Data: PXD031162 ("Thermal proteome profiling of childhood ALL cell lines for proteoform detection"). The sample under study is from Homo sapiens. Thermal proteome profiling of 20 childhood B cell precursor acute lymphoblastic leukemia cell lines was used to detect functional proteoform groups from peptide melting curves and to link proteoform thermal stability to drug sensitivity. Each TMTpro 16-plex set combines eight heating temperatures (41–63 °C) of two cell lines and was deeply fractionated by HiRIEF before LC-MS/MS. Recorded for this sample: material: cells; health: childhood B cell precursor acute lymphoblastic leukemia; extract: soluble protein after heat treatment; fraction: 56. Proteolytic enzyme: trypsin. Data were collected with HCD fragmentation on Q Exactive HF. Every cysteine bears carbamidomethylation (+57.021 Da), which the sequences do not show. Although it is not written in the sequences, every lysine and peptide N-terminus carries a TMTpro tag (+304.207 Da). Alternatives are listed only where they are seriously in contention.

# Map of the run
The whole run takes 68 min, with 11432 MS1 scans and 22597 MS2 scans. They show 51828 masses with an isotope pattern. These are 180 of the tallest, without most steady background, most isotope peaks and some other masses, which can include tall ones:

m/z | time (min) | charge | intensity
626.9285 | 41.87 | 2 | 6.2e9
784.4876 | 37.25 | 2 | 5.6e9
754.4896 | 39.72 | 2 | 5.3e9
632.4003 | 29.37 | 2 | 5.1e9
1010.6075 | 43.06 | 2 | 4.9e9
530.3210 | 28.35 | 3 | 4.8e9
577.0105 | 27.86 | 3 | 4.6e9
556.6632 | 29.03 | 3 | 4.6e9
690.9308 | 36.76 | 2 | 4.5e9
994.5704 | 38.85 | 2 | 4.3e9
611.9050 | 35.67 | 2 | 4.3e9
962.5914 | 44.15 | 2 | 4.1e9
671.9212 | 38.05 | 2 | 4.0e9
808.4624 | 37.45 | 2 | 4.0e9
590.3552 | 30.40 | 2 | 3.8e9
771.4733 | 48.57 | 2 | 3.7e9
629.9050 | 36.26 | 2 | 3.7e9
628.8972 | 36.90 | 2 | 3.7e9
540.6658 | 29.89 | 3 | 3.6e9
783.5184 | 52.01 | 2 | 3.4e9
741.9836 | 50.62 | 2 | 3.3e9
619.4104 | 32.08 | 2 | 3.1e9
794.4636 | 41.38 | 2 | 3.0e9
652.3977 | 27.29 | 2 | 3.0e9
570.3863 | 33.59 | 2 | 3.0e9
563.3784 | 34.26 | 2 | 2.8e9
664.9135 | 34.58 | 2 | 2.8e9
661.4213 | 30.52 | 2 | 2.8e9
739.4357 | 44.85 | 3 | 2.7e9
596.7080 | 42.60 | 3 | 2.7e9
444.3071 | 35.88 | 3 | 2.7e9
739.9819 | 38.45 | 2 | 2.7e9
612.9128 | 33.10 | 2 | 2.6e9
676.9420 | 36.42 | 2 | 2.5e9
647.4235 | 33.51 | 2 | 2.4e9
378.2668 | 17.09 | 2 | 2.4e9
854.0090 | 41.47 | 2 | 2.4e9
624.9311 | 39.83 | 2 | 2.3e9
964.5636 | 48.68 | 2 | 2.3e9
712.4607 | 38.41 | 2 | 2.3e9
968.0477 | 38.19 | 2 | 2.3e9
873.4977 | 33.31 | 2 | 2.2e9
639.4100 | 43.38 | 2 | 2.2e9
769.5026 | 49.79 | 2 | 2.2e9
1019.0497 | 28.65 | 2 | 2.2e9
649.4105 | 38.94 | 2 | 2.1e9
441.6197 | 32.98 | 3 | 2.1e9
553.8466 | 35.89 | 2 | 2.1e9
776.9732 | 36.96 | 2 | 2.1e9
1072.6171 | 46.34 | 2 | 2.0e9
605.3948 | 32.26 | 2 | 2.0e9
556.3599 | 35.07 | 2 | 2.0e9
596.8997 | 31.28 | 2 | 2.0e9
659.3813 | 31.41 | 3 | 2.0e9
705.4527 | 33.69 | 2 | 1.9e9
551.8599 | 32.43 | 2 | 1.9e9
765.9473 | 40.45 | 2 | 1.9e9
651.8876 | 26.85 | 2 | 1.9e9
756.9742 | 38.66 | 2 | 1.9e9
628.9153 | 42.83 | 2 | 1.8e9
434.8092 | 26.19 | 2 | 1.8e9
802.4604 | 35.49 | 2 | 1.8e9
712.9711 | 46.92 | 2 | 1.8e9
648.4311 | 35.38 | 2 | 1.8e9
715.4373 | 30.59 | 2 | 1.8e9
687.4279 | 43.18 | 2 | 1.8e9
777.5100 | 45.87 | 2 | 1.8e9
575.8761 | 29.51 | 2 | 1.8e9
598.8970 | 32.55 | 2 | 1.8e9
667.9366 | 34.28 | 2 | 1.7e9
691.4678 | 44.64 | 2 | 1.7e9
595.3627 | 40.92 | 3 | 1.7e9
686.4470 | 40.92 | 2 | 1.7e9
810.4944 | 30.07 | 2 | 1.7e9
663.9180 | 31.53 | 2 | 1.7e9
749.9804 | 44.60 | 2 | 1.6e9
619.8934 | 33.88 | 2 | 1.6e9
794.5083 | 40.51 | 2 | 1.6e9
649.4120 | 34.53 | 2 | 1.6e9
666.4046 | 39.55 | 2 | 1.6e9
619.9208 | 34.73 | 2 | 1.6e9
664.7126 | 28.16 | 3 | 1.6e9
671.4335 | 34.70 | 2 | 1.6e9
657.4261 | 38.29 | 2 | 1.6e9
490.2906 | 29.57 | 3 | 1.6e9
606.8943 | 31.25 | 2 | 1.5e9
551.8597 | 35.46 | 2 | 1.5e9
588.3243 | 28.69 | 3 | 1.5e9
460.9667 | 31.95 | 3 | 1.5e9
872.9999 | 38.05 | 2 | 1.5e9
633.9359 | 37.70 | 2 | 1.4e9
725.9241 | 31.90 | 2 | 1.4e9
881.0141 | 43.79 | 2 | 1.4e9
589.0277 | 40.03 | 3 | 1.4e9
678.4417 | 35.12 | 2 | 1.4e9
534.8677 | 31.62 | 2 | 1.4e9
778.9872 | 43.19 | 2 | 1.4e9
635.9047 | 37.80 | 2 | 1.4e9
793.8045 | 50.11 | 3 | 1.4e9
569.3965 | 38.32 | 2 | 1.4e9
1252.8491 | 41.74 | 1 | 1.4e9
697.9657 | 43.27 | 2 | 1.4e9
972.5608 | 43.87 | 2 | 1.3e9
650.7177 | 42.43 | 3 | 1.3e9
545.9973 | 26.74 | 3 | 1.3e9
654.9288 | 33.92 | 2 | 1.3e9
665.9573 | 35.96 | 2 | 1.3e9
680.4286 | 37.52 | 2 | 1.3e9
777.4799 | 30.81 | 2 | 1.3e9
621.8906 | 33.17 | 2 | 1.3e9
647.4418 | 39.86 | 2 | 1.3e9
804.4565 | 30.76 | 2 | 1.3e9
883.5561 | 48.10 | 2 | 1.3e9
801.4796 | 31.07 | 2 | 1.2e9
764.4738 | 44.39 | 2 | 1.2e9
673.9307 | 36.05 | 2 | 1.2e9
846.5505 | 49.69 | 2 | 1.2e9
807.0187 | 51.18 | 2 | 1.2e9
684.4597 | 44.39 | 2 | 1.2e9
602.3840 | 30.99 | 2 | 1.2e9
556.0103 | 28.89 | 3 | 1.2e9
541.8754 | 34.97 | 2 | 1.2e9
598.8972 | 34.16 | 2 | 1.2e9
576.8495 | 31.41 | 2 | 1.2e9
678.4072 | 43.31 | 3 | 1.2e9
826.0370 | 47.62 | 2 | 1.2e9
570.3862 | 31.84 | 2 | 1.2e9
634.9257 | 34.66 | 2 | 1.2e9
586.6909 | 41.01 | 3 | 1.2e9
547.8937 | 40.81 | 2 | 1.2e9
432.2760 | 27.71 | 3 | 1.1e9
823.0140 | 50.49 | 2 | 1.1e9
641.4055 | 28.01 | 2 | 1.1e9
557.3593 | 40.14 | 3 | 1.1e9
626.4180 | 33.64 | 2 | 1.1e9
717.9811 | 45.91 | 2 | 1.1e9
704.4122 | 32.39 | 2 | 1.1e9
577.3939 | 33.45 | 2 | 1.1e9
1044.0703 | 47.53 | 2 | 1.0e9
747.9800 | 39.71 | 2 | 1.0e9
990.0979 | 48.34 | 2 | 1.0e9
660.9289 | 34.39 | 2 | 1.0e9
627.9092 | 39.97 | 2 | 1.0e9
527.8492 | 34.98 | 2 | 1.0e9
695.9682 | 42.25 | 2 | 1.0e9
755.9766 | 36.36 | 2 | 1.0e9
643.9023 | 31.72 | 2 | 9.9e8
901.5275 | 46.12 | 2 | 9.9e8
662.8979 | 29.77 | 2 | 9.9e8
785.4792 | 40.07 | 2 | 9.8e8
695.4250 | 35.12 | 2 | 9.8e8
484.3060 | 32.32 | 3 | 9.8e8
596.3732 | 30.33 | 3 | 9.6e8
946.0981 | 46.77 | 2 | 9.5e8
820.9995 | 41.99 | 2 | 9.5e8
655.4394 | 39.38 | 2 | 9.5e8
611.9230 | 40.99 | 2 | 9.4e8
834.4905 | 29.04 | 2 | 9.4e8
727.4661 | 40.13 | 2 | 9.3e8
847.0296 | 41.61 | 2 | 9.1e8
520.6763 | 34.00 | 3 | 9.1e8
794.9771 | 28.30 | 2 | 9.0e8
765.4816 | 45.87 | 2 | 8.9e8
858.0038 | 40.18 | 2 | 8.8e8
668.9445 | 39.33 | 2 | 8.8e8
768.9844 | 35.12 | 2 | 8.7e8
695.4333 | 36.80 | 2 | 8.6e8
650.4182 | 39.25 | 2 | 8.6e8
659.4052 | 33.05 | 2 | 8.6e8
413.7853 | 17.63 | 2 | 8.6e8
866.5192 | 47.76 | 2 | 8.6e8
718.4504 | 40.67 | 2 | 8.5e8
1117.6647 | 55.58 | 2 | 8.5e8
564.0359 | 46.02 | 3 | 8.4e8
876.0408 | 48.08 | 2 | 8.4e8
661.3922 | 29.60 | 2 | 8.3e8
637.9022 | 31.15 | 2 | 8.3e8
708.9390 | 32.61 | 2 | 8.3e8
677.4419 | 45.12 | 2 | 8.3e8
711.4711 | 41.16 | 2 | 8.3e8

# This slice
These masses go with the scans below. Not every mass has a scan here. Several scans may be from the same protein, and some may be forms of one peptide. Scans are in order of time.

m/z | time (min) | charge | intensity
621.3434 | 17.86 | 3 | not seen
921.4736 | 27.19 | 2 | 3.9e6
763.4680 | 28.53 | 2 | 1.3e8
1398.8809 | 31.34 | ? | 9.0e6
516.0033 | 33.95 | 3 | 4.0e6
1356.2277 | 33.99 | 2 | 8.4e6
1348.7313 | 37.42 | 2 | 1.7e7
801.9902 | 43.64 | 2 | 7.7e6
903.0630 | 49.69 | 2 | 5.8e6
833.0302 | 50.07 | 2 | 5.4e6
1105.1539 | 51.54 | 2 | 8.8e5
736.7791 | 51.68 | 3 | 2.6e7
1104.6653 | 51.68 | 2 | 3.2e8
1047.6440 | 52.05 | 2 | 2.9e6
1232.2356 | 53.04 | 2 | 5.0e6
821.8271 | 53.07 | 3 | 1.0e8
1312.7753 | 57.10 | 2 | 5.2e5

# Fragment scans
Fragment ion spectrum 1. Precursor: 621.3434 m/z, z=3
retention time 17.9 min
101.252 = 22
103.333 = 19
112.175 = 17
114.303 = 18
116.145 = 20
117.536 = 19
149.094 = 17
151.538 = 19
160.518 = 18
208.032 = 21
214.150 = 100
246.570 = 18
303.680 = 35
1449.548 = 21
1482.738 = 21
Leading candidate: not identified

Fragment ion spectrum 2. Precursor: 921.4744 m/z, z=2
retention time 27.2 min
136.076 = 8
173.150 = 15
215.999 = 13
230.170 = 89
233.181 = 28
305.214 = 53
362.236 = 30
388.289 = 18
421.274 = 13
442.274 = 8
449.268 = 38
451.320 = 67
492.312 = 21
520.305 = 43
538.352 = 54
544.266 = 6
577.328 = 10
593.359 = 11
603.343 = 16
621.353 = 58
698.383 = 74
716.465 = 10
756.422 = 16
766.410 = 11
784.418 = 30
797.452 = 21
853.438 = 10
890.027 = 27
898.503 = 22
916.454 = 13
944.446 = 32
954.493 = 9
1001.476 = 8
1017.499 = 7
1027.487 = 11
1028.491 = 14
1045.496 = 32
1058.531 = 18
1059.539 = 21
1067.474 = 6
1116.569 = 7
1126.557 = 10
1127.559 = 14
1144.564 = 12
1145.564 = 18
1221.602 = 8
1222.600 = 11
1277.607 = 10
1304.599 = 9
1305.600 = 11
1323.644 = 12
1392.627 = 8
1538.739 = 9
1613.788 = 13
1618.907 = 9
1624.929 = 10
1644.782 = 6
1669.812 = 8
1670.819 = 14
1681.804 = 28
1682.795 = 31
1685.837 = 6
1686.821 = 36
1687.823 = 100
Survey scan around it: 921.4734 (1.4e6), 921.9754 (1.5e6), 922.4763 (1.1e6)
Leading candidate: GSATYCTVCSK, probability 99%
Source protein: Cytoplasmic 60S subunit biogenesis factor ZNF622 (ZNF622, Q969S3)
Peak identities: {"451.320": "y(1)", "538.352": "y(2)", "698.383": "y(3)", "797.452": "y(4)", "898.503": "y(5)", "1058.531": "y(6)", "1221.602": "y(7)", "362.236": "b(1)", "449.268": "b(2)", "520.305": "b(3)", "621.353": "b(4)", "784.418": "b(5)", "944.446": "b(6)", "1045.496": "b(7)", "1144.564": "b(8)", "1304.599": "b(9)", "603.343": "b(4)-H2O", "766.410": "b(5)-H2O", "1027.487": "b(7)-H2O", "1126.557": "b(8)-H2O", "421.274": "a(2)", "492.312": "a(3)", "593.359": "a(4)", "756.422": "a(5)", "916.454": "a(6)", "1017.499": "a(7)", "1116.569": "a(8)", "136.076": "Y immonium", "305.214": "whole tag", "1028.491": "b(7)-H2O 13C", "1059.539": "y(6) 13C", "1222.600": "y(7) 13C", "1305.600": "b(9) 13C"}

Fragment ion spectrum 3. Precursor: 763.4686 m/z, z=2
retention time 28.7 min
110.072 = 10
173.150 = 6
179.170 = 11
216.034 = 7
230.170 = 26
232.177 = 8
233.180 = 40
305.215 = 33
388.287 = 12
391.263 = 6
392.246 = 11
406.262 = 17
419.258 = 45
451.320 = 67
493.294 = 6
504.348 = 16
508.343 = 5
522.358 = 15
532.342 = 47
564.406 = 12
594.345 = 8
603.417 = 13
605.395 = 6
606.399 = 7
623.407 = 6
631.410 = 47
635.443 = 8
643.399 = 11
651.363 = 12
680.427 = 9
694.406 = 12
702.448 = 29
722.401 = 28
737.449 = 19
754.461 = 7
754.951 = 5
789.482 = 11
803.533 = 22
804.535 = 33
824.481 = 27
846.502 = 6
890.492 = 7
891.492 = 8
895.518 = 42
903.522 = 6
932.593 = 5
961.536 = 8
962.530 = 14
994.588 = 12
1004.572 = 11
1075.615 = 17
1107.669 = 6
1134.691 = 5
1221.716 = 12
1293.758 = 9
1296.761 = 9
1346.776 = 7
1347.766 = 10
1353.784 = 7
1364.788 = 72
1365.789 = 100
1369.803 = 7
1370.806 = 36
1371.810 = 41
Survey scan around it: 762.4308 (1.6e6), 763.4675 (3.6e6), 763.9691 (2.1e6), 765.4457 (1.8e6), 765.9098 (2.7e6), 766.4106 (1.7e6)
Leading candidate: NLVASGGTAK, probability 90%
Source protein: Bifunctional purine biosynthesis protein ATIC (ATIC, P31939)
Peak identities: {"451.320": "y(1)", "522.358": "y(2)", "623.407": "y(3)", "680.427": "y(4)", "737.449": "y(5)", "824.481": "y(6)", "895.518": "y(7)", "994.588": "y(8)", "1107.669": "y(9)", "419.258": "b(1)", "532.342": "b(2)", "631.410": "b(3)", "702.448": "b(4)", "789.482": "b(5)", "846.502": "b(6)", "903.522": "b(7)", "1004.572": "b(8)", "1075.615": "b(9)", "605.395": "y(3)-H2O", "391.263": "a(1)", "504.348": "a(2)", "603.417": "a(3)", "754.461": "prec-H2O++", "754.951": "prec-NH3++", "305.215": "whole tag"}

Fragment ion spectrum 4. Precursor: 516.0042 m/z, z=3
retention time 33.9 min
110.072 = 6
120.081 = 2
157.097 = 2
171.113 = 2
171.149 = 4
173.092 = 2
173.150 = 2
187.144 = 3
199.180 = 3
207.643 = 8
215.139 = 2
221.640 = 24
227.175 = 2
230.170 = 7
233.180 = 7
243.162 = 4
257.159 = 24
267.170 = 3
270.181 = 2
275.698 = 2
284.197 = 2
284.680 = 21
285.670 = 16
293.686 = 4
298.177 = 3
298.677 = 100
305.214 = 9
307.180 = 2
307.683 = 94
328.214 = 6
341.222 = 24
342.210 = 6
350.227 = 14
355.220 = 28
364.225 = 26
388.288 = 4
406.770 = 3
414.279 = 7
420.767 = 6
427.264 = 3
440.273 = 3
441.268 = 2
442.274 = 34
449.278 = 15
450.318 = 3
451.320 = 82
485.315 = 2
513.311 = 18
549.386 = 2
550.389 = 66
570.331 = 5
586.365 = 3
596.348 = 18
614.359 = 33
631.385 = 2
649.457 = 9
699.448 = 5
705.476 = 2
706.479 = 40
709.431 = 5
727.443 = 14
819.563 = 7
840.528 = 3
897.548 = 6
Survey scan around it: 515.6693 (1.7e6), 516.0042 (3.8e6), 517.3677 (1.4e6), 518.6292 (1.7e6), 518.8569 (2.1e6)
Leading candidate: HATLLGVVK, probability 99%
Source protein: Probable E3 ubiquitin-protein ligase HERC1 (HERC1, Q15751)
Peak identities: {"451.320": "y(1)", "550.389": "y(2)", "275.698": "y(2)++", "649.457": "y(3)", "706.479": "y(4)", "819.563": "y(5)", "442.274": "b(1)", "221.640": "b(1)++", "513.311": "b(2)", "257.159": "b(2)++", "614.359": "b(3)", "307.683": "b(3)++", "727.443": "b(4)", "364.225": "b(4)++", "840.528": "b(5)", "420.767": "b(5)++", "897.548": "b(6)", "449.278": "b(6)++", "596.348": "b(3)-H2O", "298.677": "b(3)-H2O++", "709.431": "b(4)-H2O", "355.220": "b(4)-H2O++", "440.273": "b(6)-H2O++", "414.279": "a(1)", "485.315": "a(2)", "586.365": "a(3)", "699.448": "a(4)", "157.097": "internal-GV", "171.113": "internal-LG", "173.092": "internal-AT", "187.144": "internal-TL-CO", "199.180": "internal-LL-CO", "215.139": "internal-TL", "227.175": "internal-LL", "270.181": "internal-LGV", "284.197": "internal-LLG", "110.072": "H immonium", "305.214": "whole tag"}

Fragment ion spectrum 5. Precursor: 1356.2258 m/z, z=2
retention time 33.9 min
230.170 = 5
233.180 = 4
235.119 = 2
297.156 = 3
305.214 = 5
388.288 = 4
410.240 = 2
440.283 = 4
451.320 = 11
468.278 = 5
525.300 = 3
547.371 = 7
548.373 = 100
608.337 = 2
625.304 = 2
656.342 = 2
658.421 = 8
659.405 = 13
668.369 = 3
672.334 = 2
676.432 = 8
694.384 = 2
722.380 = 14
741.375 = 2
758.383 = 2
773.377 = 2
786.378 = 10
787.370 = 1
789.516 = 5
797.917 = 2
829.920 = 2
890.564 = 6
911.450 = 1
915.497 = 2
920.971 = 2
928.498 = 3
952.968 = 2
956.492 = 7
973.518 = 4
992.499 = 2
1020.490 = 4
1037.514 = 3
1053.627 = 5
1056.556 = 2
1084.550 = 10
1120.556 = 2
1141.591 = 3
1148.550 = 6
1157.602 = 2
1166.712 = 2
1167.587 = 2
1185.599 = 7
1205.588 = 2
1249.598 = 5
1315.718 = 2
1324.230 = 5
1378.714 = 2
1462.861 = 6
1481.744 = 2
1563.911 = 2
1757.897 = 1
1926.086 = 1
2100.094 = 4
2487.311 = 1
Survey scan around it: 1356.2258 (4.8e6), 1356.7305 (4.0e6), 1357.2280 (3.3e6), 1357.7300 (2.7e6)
Leading candidate: YGM[+15.9949]NPHQTPAQLYTLQPK, probability 99%
Source protein: Bifunctional purine biosynthesis protein ATIC (ATIC, P31939)
Peak identities: {"451.320": "y(1)", "548.373": "y(2)", "676.432": "y(3)", "789.516": "y(4)", "890.564": "y(5)", "1053.627": "y(6)", "1166.712": "y(7)", "1462.861": "y(10)", "1563.911": "y(11)", "1926.086": "y(14)", "468.278": "b(1)", "525.300": "b(2)", "672.334": "b(3)", "786.378": "b(4)", "1020.490": "b(6)", "1148.550": "b(7)", "1249.598": "b(8)", "773.377": "b(11)++", "829.920": "b(12)++", "911.450": "b(13)++", "658.421": "y(3)-H2O", "659.405": "y(3)-NH3", "608.337": "b(3)-CH4SO", "722.380": "b(4)-CH4SO", "956.492": "b(6)-CH4SO", "1084.550": "b(7)-CH4SO", "1185.599": "b(8)-CH4SO", "1481.744": "b(11)-CH4SO", "1757.897": "b(13)-CH4SO", "952.968": "b(14)-H2O++", "2100.094": "b(16)-CH4SO", "440.283": "a(1)", "758.383": "a(4)", "992.499": "a(6)", "1120.556": "a(7)", "1324.230": "prec-CH4SO++", "235.119": "internal-PH", "297.156": "internal-PAQ", "410.240": "internal-PAQL", "305.214": "whole tag"}

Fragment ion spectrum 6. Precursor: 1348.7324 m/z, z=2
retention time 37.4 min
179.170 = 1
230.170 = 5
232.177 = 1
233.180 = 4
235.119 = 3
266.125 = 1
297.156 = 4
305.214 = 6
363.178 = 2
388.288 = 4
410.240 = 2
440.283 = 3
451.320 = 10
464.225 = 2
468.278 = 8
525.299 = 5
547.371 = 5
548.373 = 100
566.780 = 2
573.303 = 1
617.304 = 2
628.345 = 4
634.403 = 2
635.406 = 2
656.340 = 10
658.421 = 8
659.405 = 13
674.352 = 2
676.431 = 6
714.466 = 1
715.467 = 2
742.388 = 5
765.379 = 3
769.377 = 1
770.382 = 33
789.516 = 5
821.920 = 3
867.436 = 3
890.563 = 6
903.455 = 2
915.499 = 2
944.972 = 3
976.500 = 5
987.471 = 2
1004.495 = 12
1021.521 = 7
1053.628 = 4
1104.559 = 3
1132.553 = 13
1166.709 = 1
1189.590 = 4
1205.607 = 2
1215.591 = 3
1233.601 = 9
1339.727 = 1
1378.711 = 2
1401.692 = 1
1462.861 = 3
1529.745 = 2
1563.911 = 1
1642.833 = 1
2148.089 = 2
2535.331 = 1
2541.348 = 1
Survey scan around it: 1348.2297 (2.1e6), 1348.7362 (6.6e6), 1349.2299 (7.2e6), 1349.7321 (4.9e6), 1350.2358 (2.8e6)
Leading candidate: YGMNPHQTPAQLYTLQPK with an M+1 precursor, probability 99%
Source protein: Bifunctional purine biosynthesis protein ATIC (ATIC, P31939)
Peak identities: {"451.320": "y(1)", "548.373": "y(2)", "676.431": "y(3)", "789.516": "y(4)", "890.563": "y(5)", "1053.628": "y(6)", "1166.709": "y(7)", "1462.861": "y(10)", "1563.911": "y(11)", "468.278": "b(1)", "525.299": "b(2)", "656.340": "b(3)", "770.382": "b(4)", "867.436": "b(5)", "1004.495": "b(6)", "1132.553": "b(7)", "1233.601": "b(8)", "1401.692": "b(10)", "1529.745": "b(11)", "765.379": "b(11)++", "1642.833": "b(12)", "821.920": "b(12)++", "903.455": "b(13)++", "2148.089": "b(16)", "658.421": "y(3)-H2O", "659.405": "y(3)-NH3", "987.471": "b(6)-NH3", "1215.591": "b(8)-H2O", "944.972": "b(14)-H2O++", "440.283": "a(1)", "628.345": "a(3)", "742.388": "a(4)", "976.500": "a(6)", "1104.559": "a(7)", "1205.607": "a(8)", "1339.727": "prec-NH3++", "235.119": "internal-PH", "266.125": "internal-HQ", "297.156": "internal-PAQ", "363.178": "internal-PHQ", "410.240": "internal-PAQL", "464.225": "internal-PHQT", "573.303": "internal-PAQLY", "674.352": "internal-PAQLYT", "305.214": "whole tag"}

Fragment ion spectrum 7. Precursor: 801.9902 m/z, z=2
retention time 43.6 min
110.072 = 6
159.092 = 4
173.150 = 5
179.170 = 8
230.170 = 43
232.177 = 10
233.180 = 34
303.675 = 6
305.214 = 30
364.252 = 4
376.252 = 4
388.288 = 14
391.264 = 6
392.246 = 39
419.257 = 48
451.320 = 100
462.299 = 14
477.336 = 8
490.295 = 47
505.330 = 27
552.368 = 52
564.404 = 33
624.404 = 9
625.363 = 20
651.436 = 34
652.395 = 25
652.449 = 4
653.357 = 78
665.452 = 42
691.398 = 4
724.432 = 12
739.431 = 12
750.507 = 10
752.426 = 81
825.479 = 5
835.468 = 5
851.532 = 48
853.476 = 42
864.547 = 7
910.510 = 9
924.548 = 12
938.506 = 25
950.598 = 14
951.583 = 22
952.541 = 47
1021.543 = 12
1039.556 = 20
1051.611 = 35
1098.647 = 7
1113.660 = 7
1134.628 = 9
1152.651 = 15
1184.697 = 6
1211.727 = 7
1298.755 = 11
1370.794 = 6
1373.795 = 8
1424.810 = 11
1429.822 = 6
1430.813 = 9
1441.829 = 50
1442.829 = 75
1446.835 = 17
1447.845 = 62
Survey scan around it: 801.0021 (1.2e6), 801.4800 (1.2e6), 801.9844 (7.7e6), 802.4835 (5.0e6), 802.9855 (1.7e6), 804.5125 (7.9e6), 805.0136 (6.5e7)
Leading candidate: SLFSNVVTK, probability 99%
Source protein: Bifunctional purine biosynthesis protein ATIC (ATIC, P31939)
Peak identities: {"451.320": "y(1)", "552.368": "y(2)", "651.436": "y(3)", "750.507": "y(4)", "864.547": "y(5)", "951.583": "y(6)", "1098.647": "y(7)", "1211.727": "y(8)", "392.246": "b(1)", "505.330": "b(2)", "652.395": "b(3)", "739.431": "b(4)", "853.476": "b(5)", "952.541": "b(6)", "1051.611": "b(7)", "1152.651": "b(8)", "835.468": "b(5)-H2O", "364.252": "a(1)", "477.336": "a(2)", "624.404": "a(3)", "825.479": "a(5)", "924.548": "a(6)", "305.214": "whole tag"}

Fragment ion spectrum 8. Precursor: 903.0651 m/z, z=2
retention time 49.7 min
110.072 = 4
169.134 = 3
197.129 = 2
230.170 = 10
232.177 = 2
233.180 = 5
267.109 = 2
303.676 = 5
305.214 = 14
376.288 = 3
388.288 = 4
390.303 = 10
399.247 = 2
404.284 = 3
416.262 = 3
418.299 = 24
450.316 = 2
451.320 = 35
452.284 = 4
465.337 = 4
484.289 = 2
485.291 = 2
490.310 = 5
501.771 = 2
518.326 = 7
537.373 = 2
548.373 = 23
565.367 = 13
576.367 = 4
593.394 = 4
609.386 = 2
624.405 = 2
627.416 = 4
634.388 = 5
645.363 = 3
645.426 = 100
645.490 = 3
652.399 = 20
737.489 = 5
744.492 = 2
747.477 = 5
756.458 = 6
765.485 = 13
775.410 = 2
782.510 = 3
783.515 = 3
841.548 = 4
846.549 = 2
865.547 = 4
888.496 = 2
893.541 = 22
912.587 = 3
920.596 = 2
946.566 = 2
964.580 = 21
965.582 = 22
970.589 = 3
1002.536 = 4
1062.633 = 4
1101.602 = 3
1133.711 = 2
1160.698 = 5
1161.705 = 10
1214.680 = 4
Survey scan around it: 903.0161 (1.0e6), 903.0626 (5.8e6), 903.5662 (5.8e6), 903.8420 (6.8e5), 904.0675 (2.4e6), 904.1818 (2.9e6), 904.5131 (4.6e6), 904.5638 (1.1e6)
Leading candidate: LFSLQAPVPPK, probability 99%
Source protein: Cytosolic endo-beta-N-acetylglucosaminidase (ENGASE, Q8NFI3)
Peak identities: {"451.320": "y(1)", "548.373": "y(2)", "645.426": "y(3)", "744.492": "y(4)", "841.548": "y(5)", "912.587": "y(6)", "418.299": "b(1)", "565.367": "b(2)", "652.399": "b(3)", "765.485": "b(4)", "893.541": "b(5)", "964.580": "b(6)", "1160.698": "b(8)", "627.416": "y(3)-H2O", "634.388": "b(3)-H2O", "747.477": "b(4)-H2O", "946.566": "b(6)-H2O", "390.303": "a(1)", "537.373": "a(2)", "624.405": "a(3)", "737.489": "a(4)", "865.547": "a(5)", "169.134": "internal-PV-CO", "197.129": "internal-PV", "305.214": "whole tag", "965.582": "b(6) 13C"}

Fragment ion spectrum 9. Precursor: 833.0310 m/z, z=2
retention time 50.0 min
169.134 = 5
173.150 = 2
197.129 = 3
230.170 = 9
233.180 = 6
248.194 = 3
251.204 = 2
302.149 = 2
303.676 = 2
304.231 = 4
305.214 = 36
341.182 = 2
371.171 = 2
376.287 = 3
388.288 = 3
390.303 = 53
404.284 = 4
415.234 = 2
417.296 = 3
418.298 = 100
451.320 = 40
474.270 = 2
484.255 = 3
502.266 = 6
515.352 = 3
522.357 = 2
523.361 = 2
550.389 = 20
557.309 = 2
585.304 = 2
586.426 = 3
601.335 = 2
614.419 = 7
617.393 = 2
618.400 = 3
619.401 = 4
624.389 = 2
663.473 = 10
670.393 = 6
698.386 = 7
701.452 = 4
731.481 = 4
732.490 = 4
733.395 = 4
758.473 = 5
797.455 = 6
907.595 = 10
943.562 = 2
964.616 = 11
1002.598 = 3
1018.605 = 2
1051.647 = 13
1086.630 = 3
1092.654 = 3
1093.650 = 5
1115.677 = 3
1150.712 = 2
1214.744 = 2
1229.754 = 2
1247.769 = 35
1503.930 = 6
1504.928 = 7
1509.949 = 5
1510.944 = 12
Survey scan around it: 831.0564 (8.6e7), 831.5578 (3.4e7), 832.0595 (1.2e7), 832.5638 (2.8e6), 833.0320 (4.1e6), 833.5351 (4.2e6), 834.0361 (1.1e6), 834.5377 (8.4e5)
Leading candidate: IPVSGPFLVK, probability 99%
Source protein: Insulin-like growth factor 2 mRNA-binding protein 3 (IGF2BP3, O00425)
Peak identities: {"451.320": "y(1)", "550.389": "y(2)", "663.473": "y(3)", "907.595": "y(5)", "964.616": "y(6)", "1051.647": "y(7)", "1150.712": "y(8)", "1247.769": "y(9)", "624.389": "y(9)++", "418.298": "b(1)", "515.352": "b(2)", "614.419": "b(3)", "701.452": "b(4)", "758.473": "b(5)", "1002.598": "b(7)", "1115.677": "b(8)", "1214.744": "b(9)", "1229.754": "y(9)-H2O", "390.303": "a(1)", "586.426": "a(3)", "169.134": "internal-PV-CO", "197.129": "internal-PV", "302.149": "internal-GPF", "341.182": "internal-PVSG", "415.234": "internal-GPFL", "585.304": "internal-PVSGPF", "305.214": "whole tag"}

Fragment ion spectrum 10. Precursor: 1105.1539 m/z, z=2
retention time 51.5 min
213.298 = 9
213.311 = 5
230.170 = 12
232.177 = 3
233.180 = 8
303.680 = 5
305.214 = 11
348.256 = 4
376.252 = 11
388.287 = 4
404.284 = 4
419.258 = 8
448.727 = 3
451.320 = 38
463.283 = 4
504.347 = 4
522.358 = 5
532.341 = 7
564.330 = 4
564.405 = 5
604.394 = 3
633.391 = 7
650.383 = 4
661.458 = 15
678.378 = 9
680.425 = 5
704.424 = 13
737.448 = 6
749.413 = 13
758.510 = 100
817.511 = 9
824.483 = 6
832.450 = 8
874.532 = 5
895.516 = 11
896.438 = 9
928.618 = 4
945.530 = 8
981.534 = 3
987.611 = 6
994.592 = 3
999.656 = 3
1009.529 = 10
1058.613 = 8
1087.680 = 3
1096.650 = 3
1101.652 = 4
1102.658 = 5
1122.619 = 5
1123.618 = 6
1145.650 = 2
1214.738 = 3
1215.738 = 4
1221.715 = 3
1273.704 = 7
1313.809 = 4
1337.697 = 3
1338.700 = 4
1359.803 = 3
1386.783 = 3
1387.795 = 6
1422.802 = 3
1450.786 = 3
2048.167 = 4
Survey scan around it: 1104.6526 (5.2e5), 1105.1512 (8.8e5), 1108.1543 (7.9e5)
Leading candidate: NLTALGLNLVASGGTAK with an M+1 precursor, probability 85%
Source protein: Bifunctional purine biosynthesis protein ATIC (ATIC, P31939)
Peak identities: {"451.320": "y(1)", "522.358": "y(2)", "680.425": "y(4)", "737.448": "y(5)", "824.483": "y(6)", "895.516": "y(7)", "994.592": "y(8)", "1221.715": "y(10)", "419.258": "b(1)", "532.341": "b(2)", "633.391": "b(3)", "704.424": "b(4)", "817.511": "b(5)", "874.532": "b(6)", "987.611": "b(7)", "1101.652": "b(8)", "1214.738": "b(9)", "1313.809": "b(10)", "504.347": "a(2)", "305.214": "whole tag", "1102.658": "b(8) 13C", "1215.738": "b(9) 13C"}

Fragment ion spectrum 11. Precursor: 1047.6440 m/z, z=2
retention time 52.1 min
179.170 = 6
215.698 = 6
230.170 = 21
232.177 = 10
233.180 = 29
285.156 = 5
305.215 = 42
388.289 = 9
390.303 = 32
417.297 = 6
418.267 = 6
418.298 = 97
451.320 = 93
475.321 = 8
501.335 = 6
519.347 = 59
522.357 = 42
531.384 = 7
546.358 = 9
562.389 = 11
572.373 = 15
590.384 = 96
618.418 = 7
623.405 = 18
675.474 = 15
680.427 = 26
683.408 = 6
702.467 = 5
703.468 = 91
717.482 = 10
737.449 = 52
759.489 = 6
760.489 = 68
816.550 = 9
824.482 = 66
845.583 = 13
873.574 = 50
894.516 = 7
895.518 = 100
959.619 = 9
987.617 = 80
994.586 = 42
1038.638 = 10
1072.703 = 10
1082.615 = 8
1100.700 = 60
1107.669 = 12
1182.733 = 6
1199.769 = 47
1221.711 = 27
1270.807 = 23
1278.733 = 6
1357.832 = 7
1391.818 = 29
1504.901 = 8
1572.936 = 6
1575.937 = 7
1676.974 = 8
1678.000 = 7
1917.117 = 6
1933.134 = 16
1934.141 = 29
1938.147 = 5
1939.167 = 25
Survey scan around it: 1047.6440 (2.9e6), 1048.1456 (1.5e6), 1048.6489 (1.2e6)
Compared with scan 3, the neutral mass is about 568.35 Da heavier. The peaks in common include that scan's y(2), y(3), y(4), y(5), y(6), y(7), y(8) and y(9). Moved by the same mass: scan 3's b(1) to 987.617 (b(7) here), b(2) to 1100.700 (b(8) here), b(3) to 1199.769 (b(9) here), b(4) to 1270.807 (b(10) here), b(5) to 1357.832 (b(11) here).
Leading candidate: LTALGLNLVASGGTAK, probability 99%
Source protein: Bifunctional purine biosynthesis protein ATIC (ATIC, P31939)
Peak identities: {"451.320": "y(1)", "522.357": "y(2)", "623.405": "y(3)", "680.427": "y(4)", "737.449": "y(5)", "824.482": "y(6)", "895.518": "y(7)", "994.586": "y(8)", "1107.669": "y(9)", "1221.711": "y(10)", "1391.818": "y(12)", "1504.901": "y(13)", "1575.937": "y(14)", "1676.974": "y(15)", "418.298": "b(1)", "519.347": "b(2)", "590.384": "b(3)", "703.468": "b(4)", "760.489": "b(5)", "873.574": "b(6)", "987.617": "b(7)", "1100.700": "b(8)", "1199.769": "b(9)", "1270.807": "b(10)", "1357.832": "b(11)", "1572.936": "b(14)", "501.335": "b(2)-H2O", "572.373": "b(3)-H2O", "1182.733": "b(9)-NH3", "390.303": "a(1)", "562.389": "a(3)", "675.474": "a(4)", "845.583": "a(6)", "959.619": "a(7)", "1072.703": "a(8)", "1038.638": "prec-H2O++", "285.156": "internal-GLN", "305.215": "whole tag"}

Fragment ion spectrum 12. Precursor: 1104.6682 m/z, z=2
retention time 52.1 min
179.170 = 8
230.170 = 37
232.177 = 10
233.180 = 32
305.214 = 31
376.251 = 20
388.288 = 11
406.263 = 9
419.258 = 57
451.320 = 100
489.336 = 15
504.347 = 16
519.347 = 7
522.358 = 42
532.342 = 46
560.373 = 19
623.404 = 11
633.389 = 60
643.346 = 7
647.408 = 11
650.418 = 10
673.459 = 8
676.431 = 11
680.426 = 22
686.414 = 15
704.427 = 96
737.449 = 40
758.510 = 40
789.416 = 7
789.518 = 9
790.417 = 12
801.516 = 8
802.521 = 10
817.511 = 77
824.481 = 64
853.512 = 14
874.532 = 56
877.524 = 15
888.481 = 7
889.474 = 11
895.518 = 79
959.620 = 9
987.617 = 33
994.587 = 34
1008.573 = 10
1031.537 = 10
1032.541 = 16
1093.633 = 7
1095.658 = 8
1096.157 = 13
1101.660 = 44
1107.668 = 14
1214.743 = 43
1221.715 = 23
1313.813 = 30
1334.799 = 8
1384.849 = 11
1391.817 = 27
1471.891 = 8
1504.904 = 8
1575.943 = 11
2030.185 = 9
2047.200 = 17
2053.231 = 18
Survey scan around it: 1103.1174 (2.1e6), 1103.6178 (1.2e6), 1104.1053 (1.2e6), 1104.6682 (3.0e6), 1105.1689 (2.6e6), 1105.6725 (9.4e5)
Relative to scan 11, this peptide measures about 114.05 Da heavier. The peaks in common include that scan's y(6), y(7), y(8), y(9), y(10), y(12), y(13) and y(14). Shifted by that mass: scan 11's b(1) to 532.342 (b(2) here), b(2) to 633.389 (b(3) here), b(3) to 704.427 (b(4) here), b(4) to 817.511 (b(5) here), b(5) to 874.532 (b(6) here).
Leading candidate: NLTALGLNLVASGGTAK, probability 99%
Source protein: Bifunctional purine biosynthesis protein ATIC (ATIC, P31939)
Peak identities: {"451.320": "y(1)", "522.358": "y(2)", "623.404": "y(3)", "680.426": "y(4)", "737.449": "y(5)", "824.481": "y(6)", "895.518": "y(7)", "994.587": "y(8)", "1107.668": "y(9)", "1221.715": "y(10)", "1334.799": "y(11)", "1391.817": "y(12)", "1504.904": "y(13)", "1575.943": "y(14)", "419.258": "b(1)", "532.342": "b(2)", "633.389": "b(3)", "704.427": "b(4)", "817.511": "b(5)", "874.532": "b(6)", "987.617": "b(7)", "1101.660": "b(8)", "1214.743": "b(9)", "1313.813": "b(10)", "1384.849": "b(11)", "1471.891": "b(12)", "686.414": "b(4)-H2O", "504.347": "a(2)", "676.431": "a(4)", "789.518": "a(5)", "959.620": "a(7)", "1095.658": "prec-H2O++", "1096.157": "prec-NH3++", "305.214": "whole tag"}

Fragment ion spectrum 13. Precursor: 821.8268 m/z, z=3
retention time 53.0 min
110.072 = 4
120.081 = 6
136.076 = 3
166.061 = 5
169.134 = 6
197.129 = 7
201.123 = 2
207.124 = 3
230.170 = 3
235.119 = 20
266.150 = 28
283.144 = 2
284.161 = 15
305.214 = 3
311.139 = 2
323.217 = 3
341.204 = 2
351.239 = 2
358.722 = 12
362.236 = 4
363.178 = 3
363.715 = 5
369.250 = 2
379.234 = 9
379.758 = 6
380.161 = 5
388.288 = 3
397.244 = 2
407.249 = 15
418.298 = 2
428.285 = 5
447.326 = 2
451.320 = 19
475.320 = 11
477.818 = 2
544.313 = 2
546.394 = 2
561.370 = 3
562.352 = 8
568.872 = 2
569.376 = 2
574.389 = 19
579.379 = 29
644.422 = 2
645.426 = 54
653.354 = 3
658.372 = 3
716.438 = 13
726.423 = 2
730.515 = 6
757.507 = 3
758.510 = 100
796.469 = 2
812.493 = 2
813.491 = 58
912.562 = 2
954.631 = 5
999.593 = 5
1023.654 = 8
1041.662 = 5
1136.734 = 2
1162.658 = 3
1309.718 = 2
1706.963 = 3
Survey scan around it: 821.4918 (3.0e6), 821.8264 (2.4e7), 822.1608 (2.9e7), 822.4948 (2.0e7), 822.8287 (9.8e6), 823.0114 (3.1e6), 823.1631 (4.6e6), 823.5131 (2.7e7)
Leading candidate: GLVAIPVSIFYSVPHQK, probability 99%
Source protein: Kynurenine--oxoglutarate transaminase 1 (KYAT1, Q16773)
Peak identities: {"451.320": "y(1)", "579.379": "y(2)", "716.438": "y(3)", "358.722": "y(3)++", "813.491": "y(4)", "407.249": "y(4)++", "912.562": "y(5)", "999.593": "y(6)", "1162.658": "y(7)", "1309.718": "y(8)", "362.236": "b(1)", "475.320": "b(2)", "574.389": "b(3)", "645.426": "b(4)", "758.510": "b(5)", "954.631": "b(7)", "1041.662": "b(8)", "561.370": "y(2)-H2O", "562.352": "y(2)-NH3", "796.469": "y(4)-NH3", "1023.654": "b(8)-H2O", "1136.734": "b(9)-H2O", "447.326": "a(2)", "546.394": "a(3)", "730.515": "a(5)", "169.134": "internal-PV-CO", "197.129": "internal-PV", "201.123": "internal-SI", "207.124": "internal-PH-CO", "235.119": "internal-PH", "266.150": "internal-PVS-H2O", "283.144": "internal-FY-CO", "284.161": "internal-PVS", "311.139": "internal-FY", "363.178": "internal-PHQ", "397.244": "internal-IPVS", "544.313": "internal-PVSIF", "110.072": "H immonium", "120.081": "F immonium", "136.076": "Y immonium", "305.214": "whole tag"}

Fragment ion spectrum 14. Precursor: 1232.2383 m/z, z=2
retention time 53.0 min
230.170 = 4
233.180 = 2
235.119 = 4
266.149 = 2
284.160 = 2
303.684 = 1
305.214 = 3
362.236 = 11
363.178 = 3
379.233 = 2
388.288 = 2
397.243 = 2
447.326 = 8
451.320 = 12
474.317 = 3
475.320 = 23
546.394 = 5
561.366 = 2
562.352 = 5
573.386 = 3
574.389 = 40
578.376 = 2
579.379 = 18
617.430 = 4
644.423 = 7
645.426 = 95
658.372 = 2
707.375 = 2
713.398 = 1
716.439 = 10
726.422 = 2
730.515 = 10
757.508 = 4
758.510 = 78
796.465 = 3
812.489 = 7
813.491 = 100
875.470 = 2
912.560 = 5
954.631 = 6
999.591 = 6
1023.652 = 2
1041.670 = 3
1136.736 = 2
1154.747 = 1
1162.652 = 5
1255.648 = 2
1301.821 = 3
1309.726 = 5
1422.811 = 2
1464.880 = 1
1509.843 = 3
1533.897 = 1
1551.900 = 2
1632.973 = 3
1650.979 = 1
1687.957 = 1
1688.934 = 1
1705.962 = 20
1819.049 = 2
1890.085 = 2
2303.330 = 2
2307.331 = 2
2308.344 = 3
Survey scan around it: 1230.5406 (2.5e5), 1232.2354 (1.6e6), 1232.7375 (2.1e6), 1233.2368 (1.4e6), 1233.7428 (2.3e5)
Same neutral mass as scan 13, at another charge and at about the same time. Recurring here: that scan's y(1), y(2), y(3), y(4), y(5), y(6), y(7) and y(8).
Leading candidate: GLVAIPVSIFYSVPHQK, probability 99%
Source protein: Kynurenine--oxoglutarate transaminase 1 (KYAT1, Q16773)
Peak identities: {"451.320": "y(1)", "579.379": "y(2)", "716.439": "y(3)", "813.491": "y(4)", "912.560": "y(5)", "999.591": "y(6)", "1162.652": "y(7)", "1309.726": "y(8)", "1422.811": "y(9)", "1509.843": "y(10)", "1705.962": "y(12)", "1819.049": "y(13)", "1890.085": "y(14)", "362.236": "b(1)", "475.320": "b(2)", "574.389": "b(3)", "645.426": "b(4)", "758.510": "b(5)", "954.631": "b(7)", "1041.670": "b(8)", "1154.747": "b(9)", "1301.821": "b(10)", "1464.880": "b(11)", "1551.900": "b(12)", "1650.979": "b(13)", "561.366": "y(2)-H2O", "562.352": "y(2)-NH3", "796.465": "y(4)-NH3", "1687.957": "y(12)-H2O", "1688.934": "y(12)-NH3", "1023.652": "b(8)-H2O", "1136.736": "b(9)-H2O", "1533.897": "b(12)-H2O", "1632.973": "b(13)-H2O", "447.326": "a(2)", "546.394": "a(3)", "617.430": "a(4)", "730.515": "a(5)", "235.119": "internal-PH", "266.149": "internal-PVS-H2O", "284.160": "internal-PVS", "363.178": "internal-PHQ", "397.243": "internal-IPVS", "707.375": "internal-PVSIFY", "305.214": "whole tag"}

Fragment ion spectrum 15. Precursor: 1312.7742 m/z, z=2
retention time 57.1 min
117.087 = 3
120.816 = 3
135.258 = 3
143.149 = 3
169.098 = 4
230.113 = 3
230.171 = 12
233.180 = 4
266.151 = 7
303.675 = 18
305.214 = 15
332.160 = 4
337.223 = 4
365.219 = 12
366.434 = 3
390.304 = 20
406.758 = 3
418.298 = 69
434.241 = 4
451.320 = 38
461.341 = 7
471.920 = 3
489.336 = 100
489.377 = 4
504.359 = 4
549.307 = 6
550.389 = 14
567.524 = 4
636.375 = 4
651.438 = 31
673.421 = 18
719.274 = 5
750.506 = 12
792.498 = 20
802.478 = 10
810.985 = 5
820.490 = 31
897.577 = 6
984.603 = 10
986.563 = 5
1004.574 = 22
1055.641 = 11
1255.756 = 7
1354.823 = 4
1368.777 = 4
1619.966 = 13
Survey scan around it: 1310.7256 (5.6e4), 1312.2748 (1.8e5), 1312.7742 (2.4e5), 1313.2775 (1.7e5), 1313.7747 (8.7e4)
Leading candidate: LAPSFPSPPAVSIASFVTVK with an M+1 precursor, probability 99%
Source protein: Pogo transposable element with ZNF domain (POGZ, Q7Z3K3)
Peak identities: {"451.320": "y(1)", "550.389": "y(2)", "651.438": "y(3)", "750.506": "y(4)", "897.577": "y(5)", "984.603": "y(6)", "1055.641": "y(7)", "1255.756": "y(9)", "1354.823": "y(10)", "1619.966": "y(13)", "418.298": "b(1)", "489.336": "b(2)", "673.421": "b(4)", "820.490": "b(5)", "1004.574": "b(7)", "1368.777": "b(11)", "802.478": "b(5)-H2O", "986.563": "b(7)-H2O", "390.304": "a(1)", "461.341": "a(2)", "792.498": "a(5)", "169.098": "internal-AP", "266.151": "internal-PPA", "332.160": "internal-PSF", "365.219": "internal-PPAV", "549.307": "internal-PSPPAV", "305.214": "whole tag"}

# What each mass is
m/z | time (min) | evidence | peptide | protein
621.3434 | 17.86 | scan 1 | not assigned | -
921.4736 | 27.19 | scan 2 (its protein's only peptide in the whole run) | GSATYCTVCSK | ZNF622 (rests on one peptide)
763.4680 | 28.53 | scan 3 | NLVASGGTAK | ATIC
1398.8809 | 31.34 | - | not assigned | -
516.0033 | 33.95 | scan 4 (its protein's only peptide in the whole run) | HATLLGVVK | HERC1 (rests on one peptide)
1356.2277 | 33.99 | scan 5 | YGM[+15.9949]NPHQTPAQLYTLQPK | ATIC
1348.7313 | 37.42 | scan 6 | YGMNPHQTPAQLYTLQPK with an M+1 precursor | ATIC
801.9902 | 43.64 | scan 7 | SLFSNVVTK | ATIC
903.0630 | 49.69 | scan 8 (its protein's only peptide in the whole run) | LFSLQAPVPPK | ENGASE (rests on one peptide)
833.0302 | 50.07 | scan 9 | IPVSGPFLVK | IGF2BP3
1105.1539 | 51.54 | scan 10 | NLTALGLNLVASGGTAK with an M+1 precursor | ATIC
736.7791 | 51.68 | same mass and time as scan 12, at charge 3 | NLTALGLNLVASGGTAK | ATIC
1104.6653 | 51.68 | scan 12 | NLTALGLNLVASGGTAK | ATIC
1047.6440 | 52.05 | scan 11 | LTALGLNLVASGGTAK | ATIC
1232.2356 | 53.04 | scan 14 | GLVAIPVSIFYSVPHQK | KYAT1
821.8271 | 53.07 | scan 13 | GLVAIPVSIFYSVPHQK | KYAT1
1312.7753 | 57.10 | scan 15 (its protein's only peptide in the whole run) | LAPSFPSPPAVSIASFVTVK with an M+1 precursor | POGZ (rests on one peptide)

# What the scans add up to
- Scans 3, 5, 6, 7, 10, 11 and 12: 5 peptides of Bifunctional purine biosynthesis protein ATIC (ATIC, P31939). These scans cover residues 23-39, 208-225 and 398-406 of its 592 residues.